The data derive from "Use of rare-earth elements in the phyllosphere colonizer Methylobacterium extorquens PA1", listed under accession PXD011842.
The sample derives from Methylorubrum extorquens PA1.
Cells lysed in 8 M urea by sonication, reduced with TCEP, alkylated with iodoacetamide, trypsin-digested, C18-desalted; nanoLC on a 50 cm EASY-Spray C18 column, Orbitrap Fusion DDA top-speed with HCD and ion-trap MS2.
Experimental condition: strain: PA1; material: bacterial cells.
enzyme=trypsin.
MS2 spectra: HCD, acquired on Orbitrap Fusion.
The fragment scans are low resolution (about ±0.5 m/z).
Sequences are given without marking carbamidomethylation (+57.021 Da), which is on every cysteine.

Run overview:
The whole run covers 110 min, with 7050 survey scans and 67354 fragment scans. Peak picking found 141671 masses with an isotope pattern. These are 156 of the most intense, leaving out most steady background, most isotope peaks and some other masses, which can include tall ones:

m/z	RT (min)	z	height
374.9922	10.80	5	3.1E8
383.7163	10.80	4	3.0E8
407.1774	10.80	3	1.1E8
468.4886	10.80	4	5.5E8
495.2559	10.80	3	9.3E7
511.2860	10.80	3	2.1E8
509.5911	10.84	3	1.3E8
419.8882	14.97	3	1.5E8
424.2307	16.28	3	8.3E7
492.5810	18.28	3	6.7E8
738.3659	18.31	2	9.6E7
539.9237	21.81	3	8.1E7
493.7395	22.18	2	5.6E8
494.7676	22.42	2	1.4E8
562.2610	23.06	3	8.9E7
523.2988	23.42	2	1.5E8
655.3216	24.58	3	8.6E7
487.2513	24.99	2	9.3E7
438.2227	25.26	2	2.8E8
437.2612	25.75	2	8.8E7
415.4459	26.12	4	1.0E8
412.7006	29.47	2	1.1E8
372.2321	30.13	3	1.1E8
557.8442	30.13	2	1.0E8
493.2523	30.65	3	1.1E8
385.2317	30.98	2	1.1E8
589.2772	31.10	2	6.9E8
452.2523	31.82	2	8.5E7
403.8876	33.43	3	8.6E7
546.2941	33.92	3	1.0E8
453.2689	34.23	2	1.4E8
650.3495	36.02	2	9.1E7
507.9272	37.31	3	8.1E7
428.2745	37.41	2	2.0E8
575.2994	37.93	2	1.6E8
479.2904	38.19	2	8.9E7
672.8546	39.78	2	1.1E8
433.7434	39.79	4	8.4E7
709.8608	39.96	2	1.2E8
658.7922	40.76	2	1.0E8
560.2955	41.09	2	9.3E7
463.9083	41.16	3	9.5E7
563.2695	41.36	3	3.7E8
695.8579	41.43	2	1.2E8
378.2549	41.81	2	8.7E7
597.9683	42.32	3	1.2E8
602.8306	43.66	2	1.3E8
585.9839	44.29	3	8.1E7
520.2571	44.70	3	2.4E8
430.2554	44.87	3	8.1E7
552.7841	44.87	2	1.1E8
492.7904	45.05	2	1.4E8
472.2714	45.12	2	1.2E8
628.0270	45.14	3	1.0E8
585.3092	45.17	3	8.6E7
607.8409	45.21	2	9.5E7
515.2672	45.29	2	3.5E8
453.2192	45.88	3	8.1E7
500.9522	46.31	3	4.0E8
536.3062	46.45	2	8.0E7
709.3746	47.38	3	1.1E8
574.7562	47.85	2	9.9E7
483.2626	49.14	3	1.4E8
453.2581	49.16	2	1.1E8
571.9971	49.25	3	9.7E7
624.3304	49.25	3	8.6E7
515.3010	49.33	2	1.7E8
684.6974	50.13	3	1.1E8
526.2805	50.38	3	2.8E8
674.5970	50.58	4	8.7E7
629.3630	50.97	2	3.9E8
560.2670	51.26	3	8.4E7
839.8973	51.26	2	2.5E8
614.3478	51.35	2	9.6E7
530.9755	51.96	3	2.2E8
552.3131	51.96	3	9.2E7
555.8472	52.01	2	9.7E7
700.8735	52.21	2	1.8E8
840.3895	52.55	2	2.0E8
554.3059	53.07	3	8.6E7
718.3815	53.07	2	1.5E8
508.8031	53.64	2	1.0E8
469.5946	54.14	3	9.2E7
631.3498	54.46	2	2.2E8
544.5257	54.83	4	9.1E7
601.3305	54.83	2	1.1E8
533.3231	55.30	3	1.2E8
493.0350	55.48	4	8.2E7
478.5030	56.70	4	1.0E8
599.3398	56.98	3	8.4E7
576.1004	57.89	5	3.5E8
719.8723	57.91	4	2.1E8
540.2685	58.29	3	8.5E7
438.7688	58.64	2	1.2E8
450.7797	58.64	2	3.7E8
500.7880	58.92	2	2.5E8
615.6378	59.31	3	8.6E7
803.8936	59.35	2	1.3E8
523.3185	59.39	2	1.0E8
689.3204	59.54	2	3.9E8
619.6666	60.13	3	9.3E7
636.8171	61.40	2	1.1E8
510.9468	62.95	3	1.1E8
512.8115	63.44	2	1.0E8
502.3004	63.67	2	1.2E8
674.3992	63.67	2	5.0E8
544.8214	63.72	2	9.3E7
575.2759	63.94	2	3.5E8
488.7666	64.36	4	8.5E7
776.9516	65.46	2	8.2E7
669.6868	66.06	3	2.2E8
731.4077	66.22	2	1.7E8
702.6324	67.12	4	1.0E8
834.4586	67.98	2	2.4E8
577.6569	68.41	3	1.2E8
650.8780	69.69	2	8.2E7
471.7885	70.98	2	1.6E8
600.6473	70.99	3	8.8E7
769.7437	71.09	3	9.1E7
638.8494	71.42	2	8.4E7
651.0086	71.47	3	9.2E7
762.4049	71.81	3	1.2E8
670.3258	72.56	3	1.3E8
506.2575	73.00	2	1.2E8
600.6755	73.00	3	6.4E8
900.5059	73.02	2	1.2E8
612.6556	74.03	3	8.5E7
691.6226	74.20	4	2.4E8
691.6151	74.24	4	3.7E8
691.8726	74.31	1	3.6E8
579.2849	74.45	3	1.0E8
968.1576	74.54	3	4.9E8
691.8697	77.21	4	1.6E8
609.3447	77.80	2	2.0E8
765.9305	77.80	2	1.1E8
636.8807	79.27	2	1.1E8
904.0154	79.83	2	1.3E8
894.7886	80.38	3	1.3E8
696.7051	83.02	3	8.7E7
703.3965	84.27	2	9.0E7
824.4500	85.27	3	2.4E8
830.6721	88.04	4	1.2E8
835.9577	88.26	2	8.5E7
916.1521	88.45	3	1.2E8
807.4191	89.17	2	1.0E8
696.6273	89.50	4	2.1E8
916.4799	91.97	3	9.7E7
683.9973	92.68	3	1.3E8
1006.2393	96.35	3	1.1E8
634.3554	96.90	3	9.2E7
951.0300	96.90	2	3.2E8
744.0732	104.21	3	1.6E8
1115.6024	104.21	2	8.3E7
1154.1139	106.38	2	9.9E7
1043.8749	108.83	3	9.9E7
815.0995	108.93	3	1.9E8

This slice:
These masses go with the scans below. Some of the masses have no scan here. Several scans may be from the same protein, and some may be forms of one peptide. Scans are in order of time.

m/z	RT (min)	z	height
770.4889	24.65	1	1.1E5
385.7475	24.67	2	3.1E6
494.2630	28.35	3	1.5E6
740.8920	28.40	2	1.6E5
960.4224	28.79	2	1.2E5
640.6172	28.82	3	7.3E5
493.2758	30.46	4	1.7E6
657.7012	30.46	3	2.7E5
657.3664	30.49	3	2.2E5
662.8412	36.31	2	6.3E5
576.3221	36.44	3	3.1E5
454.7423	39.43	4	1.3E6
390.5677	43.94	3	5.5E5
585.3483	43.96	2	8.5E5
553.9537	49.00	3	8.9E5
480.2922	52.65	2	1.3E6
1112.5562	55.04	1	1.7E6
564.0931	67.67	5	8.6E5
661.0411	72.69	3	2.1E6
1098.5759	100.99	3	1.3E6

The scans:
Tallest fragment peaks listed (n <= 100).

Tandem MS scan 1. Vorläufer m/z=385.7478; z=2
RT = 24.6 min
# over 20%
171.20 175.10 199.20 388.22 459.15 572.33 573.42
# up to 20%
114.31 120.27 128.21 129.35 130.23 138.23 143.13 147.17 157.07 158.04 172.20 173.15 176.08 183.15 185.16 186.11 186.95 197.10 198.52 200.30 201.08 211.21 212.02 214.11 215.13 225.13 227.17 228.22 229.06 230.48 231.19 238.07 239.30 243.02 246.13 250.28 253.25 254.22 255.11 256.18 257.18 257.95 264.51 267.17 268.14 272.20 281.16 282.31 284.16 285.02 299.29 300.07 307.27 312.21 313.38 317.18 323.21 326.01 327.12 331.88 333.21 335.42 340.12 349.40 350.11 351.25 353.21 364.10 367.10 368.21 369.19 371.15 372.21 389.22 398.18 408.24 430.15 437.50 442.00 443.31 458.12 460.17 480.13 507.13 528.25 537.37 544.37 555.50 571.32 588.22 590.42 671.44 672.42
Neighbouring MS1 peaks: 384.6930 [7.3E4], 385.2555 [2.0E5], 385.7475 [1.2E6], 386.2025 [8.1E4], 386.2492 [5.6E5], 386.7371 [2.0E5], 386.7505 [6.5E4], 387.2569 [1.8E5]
Peaks accounted for:
- a2, 171.20
- y6, 572.33
- y1, 175.10
- y5, 459.15
- y6 iso1, 573.42
- y4, 388.22
- b2, 199.20
- y1-H2O, 157.07
- y5 iso1, 460.17
- y2, 246.13
- y2-NH3, 229.06
- y4 iso1, 389.22
- y4-NH3, 371.15
- y7, 671.44
- y3, 317.18
- b3, 312.21
- a3, 284.16
ID: VVLAAAAR
Match confidence: almost certain, 99%

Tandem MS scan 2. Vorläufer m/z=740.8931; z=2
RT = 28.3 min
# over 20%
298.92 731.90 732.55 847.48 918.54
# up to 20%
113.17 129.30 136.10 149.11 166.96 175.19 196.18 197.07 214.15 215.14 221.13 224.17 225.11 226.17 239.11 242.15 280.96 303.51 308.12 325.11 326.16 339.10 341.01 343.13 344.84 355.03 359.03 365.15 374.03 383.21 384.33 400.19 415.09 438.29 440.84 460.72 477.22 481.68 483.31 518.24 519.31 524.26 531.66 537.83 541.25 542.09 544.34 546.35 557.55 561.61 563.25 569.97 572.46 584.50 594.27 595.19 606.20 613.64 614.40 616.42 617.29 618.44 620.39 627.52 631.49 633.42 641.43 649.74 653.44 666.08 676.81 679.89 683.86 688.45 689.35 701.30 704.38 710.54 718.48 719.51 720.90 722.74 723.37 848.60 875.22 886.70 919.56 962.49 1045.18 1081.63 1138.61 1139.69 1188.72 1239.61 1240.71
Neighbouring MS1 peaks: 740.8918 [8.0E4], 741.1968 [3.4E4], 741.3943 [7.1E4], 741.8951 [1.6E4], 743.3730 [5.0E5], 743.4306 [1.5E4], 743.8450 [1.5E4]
Peaks accounted for:
- p-H2O++, 731.90
- y8, 847.48
- y9, 918.54
- y12++, 620.39
- y11, 1138.61
- y12, 1239.61
- y7, 718.48
- a2, 214.15
- y9 iso1, 919.56
- y6, 631.49
- b2, 242.15
- b3, 343.13
- y12 iso1, 1240.71
- b4-NH3, 383.21
- b3-NH3, 326.16
- b5-NH3, 546.35
- y1, 175.19
- y5, 544.34
- y7 iso1, 719.51
- y11 iso1, 1139.69
- Y immonium, 136.10
- b3-H2O, 325.11
- y8 iso1, 848.60
- y10, 1081.63
- b6-H2O, 616.42
- b2-H2O, 224.17
- b4, 400.19
- b5, 563.25
ID: QLTGYAESSGIAKR
Match confidence: almost certain, 99%

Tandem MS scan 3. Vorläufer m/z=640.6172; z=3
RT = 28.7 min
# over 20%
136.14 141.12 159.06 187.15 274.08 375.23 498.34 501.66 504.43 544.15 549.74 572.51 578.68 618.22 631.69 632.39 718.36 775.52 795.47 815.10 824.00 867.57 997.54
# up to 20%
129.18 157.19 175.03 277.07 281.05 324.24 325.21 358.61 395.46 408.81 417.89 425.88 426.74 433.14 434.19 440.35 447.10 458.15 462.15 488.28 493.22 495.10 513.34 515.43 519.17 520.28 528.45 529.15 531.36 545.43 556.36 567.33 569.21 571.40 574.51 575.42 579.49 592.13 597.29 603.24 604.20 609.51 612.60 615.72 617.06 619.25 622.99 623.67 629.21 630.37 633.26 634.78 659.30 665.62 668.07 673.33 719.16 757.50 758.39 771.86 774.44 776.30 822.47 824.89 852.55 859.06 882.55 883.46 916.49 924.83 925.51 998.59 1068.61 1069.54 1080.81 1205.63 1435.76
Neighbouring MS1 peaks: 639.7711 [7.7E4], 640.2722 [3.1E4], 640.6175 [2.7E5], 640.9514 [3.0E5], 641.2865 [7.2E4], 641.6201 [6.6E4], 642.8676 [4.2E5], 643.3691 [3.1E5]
Peaks accounted for:
- y15++, 824.00
- y6, 632.39
- y16++, 867.57
- b2, 187.15
- y15+++, 549.74
- y16+++, 578.68
- y4, 504.43
- y13++, 718.36
- y7, 795.47
- b3, 274.08
- y9, 997.54
- Y immonium, 136.14
- y3, 375.23
- a2, 159.06
- y14++, 775.52
- y15-H2O++, 815.10
- y11, 1205.63
- y10, 1068.61
- y6 iso1, 633.26
- y5, 575.42
- y8, 882.55
- y11++, 603.24
- b8, 852.55
- p-H2O+++, 634.78
- b8++, 426.74
- y1-H2O, 157.19
- y17++, 924.83
- b13++, 673.33
- y12++, 668.07
- y10 iso1, 1069.54
- y9 iso1, 998.59
- y13, 1435.76
- b9++, 462.15
- y8 iso1, 883.46
- b6-NH3, 569.21
ID: ADSPNTEHADSYGAESIR
Match confidence: almost certain, 99%

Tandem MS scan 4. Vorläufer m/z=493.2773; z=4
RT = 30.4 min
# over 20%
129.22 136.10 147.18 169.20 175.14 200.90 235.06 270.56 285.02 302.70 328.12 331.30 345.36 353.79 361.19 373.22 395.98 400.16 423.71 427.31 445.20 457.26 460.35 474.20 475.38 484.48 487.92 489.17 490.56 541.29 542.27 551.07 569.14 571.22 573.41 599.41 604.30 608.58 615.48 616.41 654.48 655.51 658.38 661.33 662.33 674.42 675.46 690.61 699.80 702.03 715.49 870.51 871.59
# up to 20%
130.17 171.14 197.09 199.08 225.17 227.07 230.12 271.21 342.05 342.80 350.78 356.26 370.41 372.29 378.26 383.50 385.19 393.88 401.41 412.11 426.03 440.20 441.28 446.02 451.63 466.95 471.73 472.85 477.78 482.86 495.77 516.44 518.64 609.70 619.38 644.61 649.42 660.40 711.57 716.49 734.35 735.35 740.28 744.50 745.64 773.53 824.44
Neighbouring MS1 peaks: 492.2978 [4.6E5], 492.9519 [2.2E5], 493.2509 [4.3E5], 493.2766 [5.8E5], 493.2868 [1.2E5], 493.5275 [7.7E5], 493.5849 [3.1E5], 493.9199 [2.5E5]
Peaks accounted for:
- y4, 474.20
- y6, 674.42
- y3, 361.19
- p-H2O++++, 489.17
- y5, 573.41
- b11+++, 400.16
- y4 iso1, 475.38
- y13++, 702.03
- y6 iso1, 675.46
- y8, 870.51
- b11++ or b17+++, 599.41
- y1, 175.14
- b3, 372.29
- y12++, 644.61
- y7, 773.53
ID: SRKPVDGMTKPVTVLGER
Match confidence: almost certain, 99%

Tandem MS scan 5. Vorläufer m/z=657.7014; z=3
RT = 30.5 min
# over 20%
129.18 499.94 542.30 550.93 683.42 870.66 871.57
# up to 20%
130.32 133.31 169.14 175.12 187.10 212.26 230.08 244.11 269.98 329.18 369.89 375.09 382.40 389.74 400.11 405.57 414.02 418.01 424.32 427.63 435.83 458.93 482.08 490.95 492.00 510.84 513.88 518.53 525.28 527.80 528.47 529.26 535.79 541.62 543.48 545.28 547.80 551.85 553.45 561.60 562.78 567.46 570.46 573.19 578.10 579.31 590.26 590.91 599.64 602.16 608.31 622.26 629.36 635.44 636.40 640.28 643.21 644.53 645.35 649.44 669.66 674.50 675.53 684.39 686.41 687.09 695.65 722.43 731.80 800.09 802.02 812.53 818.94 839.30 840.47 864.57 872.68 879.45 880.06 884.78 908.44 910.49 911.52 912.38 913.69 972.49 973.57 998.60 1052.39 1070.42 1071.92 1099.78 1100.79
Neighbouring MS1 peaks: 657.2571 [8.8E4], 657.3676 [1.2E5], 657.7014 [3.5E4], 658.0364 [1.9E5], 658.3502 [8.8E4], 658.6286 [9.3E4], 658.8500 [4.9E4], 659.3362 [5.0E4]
Peaks accounted for:
- y8, 870.66
- b6, 683.42
- y9++ or b14+++, 499.94
- y1, 175.12
- y15++, 800.09
- y6, 674.50
- y12++, 644.53
- b9, 972.49
- b7-H2O, 722.43
- b9 iso1, 973.57
- b6 iso1, 684.39
- y10, 1099.78
- b2, 244.11
- y9, 998.60
ID: SRKPVDGMTKPVTVLGER via the M+1 peak
Match confidence: almost certain, 99%

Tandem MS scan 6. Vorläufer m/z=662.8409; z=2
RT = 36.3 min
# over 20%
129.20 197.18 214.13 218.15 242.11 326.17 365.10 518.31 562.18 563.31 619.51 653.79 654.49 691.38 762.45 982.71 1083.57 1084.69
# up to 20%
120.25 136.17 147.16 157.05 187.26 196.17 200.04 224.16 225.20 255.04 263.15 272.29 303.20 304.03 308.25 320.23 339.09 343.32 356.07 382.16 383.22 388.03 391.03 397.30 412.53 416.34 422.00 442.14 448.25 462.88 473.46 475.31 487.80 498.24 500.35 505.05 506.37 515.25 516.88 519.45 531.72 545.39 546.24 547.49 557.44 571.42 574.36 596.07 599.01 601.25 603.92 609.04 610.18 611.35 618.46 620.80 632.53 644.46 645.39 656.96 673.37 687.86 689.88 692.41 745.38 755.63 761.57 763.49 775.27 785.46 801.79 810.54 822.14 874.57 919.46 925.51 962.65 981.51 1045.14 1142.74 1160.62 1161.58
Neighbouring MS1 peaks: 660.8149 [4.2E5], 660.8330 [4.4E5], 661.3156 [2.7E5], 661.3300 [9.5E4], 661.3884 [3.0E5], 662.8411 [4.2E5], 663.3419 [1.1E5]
Compared with scan 2, this peptide measures about 156.10 Da lighter. The peaks in common include scan 2's b2, b3 and b5. Shifted by that mass: that scan's y6 to 475.31 (y5 here), y8 to 691.38 (y7 here), y9 to 762.45 (y8 here), y10 to 925.51 (y9 here), y11 to 982.71 (y10 here).
Peaks accounted for:
- y8, 762.45
- p-H2O++, 653.79
- y11, 1083.57
- a2, 214.13
- y7, 691.38
- y10, 982.71
- y2, 218.15
- b3-NH3, 326.17
- b2, 242.11
- y11 iso1, 1084.69
- y1-H2O, 129.20
- b5, 563.31
- b4-NH3, 383.22
- y9, 925.51
- b2-H2O, 224.16
- Y immonium, 136.17
- y8 iso1, 763.49
- b5-NH3, 546.24
- y1, 147.16
- y5, 475.31
- b3, 343.32
- b12-H2O, 1160.62
- y7-H2O, 673.37
- y12++, 599.01
- y7 iso1, 692.41
- b9-H2O, 919.46
ID: QLTGYAESSGIAK
Match confidence: almost certain, 99%

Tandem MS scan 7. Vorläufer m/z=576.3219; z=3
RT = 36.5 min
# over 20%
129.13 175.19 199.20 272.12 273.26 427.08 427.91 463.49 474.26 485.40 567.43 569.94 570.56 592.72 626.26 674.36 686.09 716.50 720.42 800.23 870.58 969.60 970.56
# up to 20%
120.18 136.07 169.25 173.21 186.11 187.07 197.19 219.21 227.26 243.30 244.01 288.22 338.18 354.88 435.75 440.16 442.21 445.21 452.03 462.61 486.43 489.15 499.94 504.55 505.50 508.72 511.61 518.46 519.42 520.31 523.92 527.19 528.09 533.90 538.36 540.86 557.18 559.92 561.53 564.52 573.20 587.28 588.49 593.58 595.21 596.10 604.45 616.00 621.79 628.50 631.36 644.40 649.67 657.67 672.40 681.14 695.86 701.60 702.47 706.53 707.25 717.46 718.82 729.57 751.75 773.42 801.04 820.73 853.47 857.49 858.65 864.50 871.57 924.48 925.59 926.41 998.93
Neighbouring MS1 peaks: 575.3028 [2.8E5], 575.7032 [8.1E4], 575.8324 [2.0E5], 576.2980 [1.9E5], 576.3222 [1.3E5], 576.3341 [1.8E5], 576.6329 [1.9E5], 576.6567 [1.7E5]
Against scan 4, the neutral mass is about 243.14 Da lighter. The peaks in common include that scan's y1, y4, y5, y6, y7, y8 and y12++.
Peaks accounted for:
- p-H2O+++, 570.56
- y8, 870.58
- y6, 674.36
- y15++, 800.23
- y4, 474.26
- y1, 175.19
- y8++, 435.75
- y14++, 751.75
- b4, 440.16
- y11++, 616.00
- b8, 857.49
- y8 iso1, 871.57
- y7, 773.42
- y12++, 644.40
- y9++, 499.94
- y5, 573.20
ID: KPVDGMTKPVTVLGER
Match confidence: almost certain, 99%

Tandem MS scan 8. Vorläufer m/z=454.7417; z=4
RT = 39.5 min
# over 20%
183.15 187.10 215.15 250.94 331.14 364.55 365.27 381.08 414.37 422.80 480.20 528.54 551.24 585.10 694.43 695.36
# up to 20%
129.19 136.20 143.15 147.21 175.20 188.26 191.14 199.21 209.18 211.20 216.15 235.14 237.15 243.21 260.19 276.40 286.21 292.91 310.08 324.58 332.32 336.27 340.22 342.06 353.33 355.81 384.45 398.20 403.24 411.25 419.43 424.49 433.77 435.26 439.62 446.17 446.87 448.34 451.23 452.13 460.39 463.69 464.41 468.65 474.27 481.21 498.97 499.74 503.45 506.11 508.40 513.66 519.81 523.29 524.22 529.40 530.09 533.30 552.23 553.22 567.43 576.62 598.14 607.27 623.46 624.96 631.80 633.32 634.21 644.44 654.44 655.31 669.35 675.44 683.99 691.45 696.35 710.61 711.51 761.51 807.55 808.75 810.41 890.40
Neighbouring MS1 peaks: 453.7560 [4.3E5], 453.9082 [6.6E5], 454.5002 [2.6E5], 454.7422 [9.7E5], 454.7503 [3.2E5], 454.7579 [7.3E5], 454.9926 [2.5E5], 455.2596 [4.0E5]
Peaks accounted for:
- y10++, 528.54
- b6, 551.24
- b5, 480.20
- y2, 331.14
- y8++, 414.37
- y11++, 585.10
- y12+++, 422.80
- b4, 381.08
- b6 iso1, 552.23
- y9++, 463.69
- y3, 446.17
- y6++, 336.27
- y1, 175.20
- b3, 310.08
- b5 iso1, 481.21
- y12++, 633.32
- b8, 761.51
- b6-H2O, 533.30
- b4++, 191.14
- b9, 890.40
- y8-NH3, 810.41
ID: HGDAVAPLEVVGPAGDRR
Match confidence: almost certain, 99%

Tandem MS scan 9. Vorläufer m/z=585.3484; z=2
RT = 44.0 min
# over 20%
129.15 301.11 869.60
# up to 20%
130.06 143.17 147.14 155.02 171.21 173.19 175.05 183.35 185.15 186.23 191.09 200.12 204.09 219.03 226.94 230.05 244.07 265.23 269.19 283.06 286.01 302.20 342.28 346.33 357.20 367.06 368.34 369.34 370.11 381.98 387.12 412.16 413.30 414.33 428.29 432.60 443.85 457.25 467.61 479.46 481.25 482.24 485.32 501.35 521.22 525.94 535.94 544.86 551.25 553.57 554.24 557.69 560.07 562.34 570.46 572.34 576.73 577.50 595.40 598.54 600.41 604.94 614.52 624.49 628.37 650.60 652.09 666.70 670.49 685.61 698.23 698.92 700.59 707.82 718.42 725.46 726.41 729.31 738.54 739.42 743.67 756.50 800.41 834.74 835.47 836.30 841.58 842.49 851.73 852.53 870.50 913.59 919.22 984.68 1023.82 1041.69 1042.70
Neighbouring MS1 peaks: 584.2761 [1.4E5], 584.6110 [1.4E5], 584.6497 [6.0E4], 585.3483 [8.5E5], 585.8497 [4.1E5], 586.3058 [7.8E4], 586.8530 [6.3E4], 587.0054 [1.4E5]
Peaks accounted for:
- y3, 301.11
- b9, 869.60
- y1-H2O, 129.15
- y11, 1041.69
- p-H2O++, 576.73
- y1, 147.14
- b9 iso1, 870.50
- b9-H2O, 851.73
- b8, 756.50
- y8, 800.41
- b4, 370.11
- y6, 572.34
- y7, 685.61
- b5, 485.32
- y3-H2O, 283.06
- y2, 204.09
- y11 iso1, 1042.70
- y5, 501.35
- b8-H2O, 738.54
- b6, 598.54
- a4, 342.28
- y9, 913.59
- y10, 984.68
- y4, 414.33
ID: KGALDIASLPGK
Match confidence: almost certain, 99%

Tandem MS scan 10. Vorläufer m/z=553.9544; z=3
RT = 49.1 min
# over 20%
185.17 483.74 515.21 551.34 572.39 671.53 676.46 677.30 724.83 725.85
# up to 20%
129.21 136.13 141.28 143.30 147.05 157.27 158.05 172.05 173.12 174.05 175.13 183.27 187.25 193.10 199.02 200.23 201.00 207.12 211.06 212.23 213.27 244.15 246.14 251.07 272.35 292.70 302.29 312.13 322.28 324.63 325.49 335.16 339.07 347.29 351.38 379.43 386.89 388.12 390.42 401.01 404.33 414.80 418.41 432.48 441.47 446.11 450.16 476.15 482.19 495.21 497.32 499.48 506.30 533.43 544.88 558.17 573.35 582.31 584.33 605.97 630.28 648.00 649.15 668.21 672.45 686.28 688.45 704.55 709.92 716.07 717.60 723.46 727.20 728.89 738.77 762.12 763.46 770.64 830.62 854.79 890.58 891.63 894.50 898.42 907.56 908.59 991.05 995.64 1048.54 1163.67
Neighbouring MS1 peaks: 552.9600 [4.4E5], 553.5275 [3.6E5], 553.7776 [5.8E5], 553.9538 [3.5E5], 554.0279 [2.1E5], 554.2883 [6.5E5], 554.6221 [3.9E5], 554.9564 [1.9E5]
Against scan 8, the neutral mass is about 156.10 Da lighter. Recurring here: scan 8's b6, b9 and y1. Shifted by that mass, divided by the ion's charge: scan 8's y10++ to 450.16 (y9++ here).
Peaks accounted for:
- y15-H2O++ or y15-NH3++, 724.83
- y6, 572.39
- b6, 551.34
- y7, 671.53
- y5, 515.21
- b11++, 544.88
- y1, 175.13
- y16++, 762.12
- y9++, 450.16
- b9, 890.58
- b15++, 686.28
- y4, 418.41
- b9++, 446.11
- b10++, 495.21
- y1-H2O, 157.27
- y8, 770.64
- y3, 347.29
- y5-H2O, 497.32
- y7 iso1, 672.45
- b9 iso1, 891.63
- b7-H2O, 630.28
- y12-NH3, 1163.67
ID: HGDAVAPLEVVGPAGDR
Match confidence: almost certain, 99%

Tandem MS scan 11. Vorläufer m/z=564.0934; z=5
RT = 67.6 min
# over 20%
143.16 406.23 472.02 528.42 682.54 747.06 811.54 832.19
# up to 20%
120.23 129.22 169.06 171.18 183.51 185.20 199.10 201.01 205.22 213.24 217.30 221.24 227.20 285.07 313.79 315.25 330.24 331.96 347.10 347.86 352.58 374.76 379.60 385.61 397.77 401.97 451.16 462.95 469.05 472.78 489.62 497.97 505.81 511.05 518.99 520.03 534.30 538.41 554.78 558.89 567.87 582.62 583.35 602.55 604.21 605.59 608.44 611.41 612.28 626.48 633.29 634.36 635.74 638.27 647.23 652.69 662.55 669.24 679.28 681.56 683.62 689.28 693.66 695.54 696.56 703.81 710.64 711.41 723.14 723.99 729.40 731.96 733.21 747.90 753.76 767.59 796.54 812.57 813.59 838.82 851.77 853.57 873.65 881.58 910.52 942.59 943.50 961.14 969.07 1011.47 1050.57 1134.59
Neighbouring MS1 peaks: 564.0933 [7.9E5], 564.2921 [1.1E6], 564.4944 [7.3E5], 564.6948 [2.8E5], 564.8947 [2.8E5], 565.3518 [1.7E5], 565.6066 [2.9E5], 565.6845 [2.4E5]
Peaks accounted for:
- a2, 143.16
- b16++, 832.19
- y8, 811.54
- y9++, 472.02
- y8++, 406.23
- y10++, 528.42
- b2, 171.18
- b15++, 767.59
- y8 iso1, 812.57
- y9, 942.59
- b14-H2O++, 723.14
- y7, 710.64
- b14++, 731.96
- y1-H2O, 129.22
- y4-NH3, 315.25
- b17++, 881.58
ID: GIPTDIHREEGVSAAEVIMTQLHAGGK
Match confidence: almost certain, 98%

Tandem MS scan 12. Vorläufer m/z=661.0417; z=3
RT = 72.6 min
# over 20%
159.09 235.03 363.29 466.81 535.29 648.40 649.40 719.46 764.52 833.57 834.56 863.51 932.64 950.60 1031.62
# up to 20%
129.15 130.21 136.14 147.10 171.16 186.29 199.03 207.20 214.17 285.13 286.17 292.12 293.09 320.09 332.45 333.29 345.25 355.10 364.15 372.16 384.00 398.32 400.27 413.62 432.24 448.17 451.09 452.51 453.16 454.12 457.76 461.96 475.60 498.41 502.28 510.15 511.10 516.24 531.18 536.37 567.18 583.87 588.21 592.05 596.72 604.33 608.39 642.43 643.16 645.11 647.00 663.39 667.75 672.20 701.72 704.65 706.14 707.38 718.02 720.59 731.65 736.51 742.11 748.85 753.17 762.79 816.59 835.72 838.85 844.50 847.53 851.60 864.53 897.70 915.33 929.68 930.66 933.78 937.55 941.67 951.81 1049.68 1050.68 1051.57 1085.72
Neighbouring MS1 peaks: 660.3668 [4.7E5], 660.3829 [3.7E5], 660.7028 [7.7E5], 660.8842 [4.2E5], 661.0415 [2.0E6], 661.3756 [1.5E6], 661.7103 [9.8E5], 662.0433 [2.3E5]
Peaks accounted for:
- y8, 833.57
- y9, 932.64
- y5, 535.29
- y6, 648.40
- b11, 950.60
- y9++ or b11-H2O++, 466.81
- y7, 719.46
- y8 iso1, 834.56
- b9, 764.52
- a2, 159.09
- y10, 1031.62
- b10, 863.51
- y1-H2O, 129.15
- y20++, 941.67
- b8, 707.38
- y4, 448.17
- y10++ or b12-H2O++, 516.24
- b12, 1049.68
- y9 iso1, 933.78
- b7, 608.39
- y5 iso1, 536.37
- y1, 147.10
- b12 iso1, 1050.68
- b10++, 432.24
- b10 iso1, 864.53
ID: VSGGLHGVGVSVVNALSTSLK
Match confidence: almost certain, 99%

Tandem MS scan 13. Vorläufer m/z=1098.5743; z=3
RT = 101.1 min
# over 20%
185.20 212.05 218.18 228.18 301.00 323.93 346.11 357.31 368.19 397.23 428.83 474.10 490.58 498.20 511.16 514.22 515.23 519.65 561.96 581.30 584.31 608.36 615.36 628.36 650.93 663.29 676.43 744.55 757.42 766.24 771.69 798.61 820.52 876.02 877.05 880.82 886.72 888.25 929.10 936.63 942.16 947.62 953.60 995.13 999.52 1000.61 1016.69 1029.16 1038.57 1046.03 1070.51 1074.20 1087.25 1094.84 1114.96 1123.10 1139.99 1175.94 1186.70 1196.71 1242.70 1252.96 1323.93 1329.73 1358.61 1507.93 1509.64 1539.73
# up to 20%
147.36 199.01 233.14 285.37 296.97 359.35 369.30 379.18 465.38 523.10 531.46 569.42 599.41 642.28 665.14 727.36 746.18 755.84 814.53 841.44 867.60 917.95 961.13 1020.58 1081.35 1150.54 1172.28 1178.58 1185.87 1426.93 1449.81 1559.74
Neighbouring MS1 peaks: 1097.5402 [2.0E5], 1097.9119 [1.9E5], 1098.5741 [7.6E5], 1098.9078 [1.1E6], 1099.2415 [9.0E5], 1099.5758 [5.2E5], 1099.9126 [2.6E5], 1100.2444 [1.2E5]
Peaks accounted for:
- y9, 999.52
- y5, 514.22
- y2, 218.18
- b16++, 876.02
- y7, 757.42
- y6, 628.36
- a2, 185.20
- b6, 615.36
- y3, 346.11
- b14, 1507.93
- b10, 1038.57
- b11++, 584.31
- y5 iso1, 515.23
- b18++, 961.13
- y21++, 1178.58
- y7++, 379.18
- b10-H2O, 1020.58
ID: LVSSEVRPAVENILNEGLSTWLEENPAQAK
Match confidence: almost certain, 99%

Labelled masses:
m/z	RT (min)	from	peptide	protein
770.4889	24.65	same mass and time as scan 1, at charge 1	VVLAAAAR	gyrB
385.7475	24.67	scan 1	VVLAAAAR	gyrB
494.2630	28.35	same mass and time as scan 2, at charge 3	QLTGYAESSGIAKR	gyrB
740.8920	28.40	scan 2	QLTGYAESSGIAKR	gyrB
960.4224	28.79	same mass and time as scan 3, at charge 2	ADSPNTEHADSYGAESIR	gyrB
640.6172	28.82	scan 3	ADSPNTEHADSYGAESIR	gyrB
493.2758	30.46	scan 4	SRKPVDGMTKPVTVLGER	gyrB
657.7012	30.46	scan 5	SRKPVDGMTKPVTVLGER via the M+1 peak	gyrB
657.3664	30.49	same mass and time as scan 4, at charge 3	SRKPVDGMTKPVTVLGER	gyrB
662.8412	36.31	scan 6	QLTGYAESSGIAK	gyrB
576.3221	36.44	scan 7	KPVDGMTKPVTVLGER	gyrB
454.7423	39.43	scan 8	HGDAVAPLEVVGPAGDRR	gyrB
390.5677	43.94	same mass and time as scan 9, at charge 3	KGALDIASLPGK	gyrB
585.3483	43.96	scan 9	KGALDIASLPGK	gyrB
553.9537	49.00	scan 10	HGDAVAPLEVVGPAGDR	gyrB
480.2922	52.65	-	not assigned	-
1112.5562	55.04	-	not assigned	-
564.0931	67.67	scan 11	GIPTDIHREEGVSAAEVIMTQLHAGGK	gyrB
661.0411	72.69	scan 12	VSGGLHGVGVSVVNALSTSLK	gyrB
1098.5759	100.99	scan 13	LVSSEVRPAVENILNEGLSTWLEENPAQAK	gyrB

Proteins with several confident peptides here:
- Scans 1, 2, 3, 4, 5, 6, 7, 8, 9, 10, 11, 12 and 13: 12 peptides of DNA gyrase subunit B (gyrB, A0A2N9ARK0, Methylorubrum extorquens). These scans cover residues 2-19, 85-111, 119-139, 155-172, 242-259, 304-317, 352-381, 387-394 and 407-418 of its 815 residues.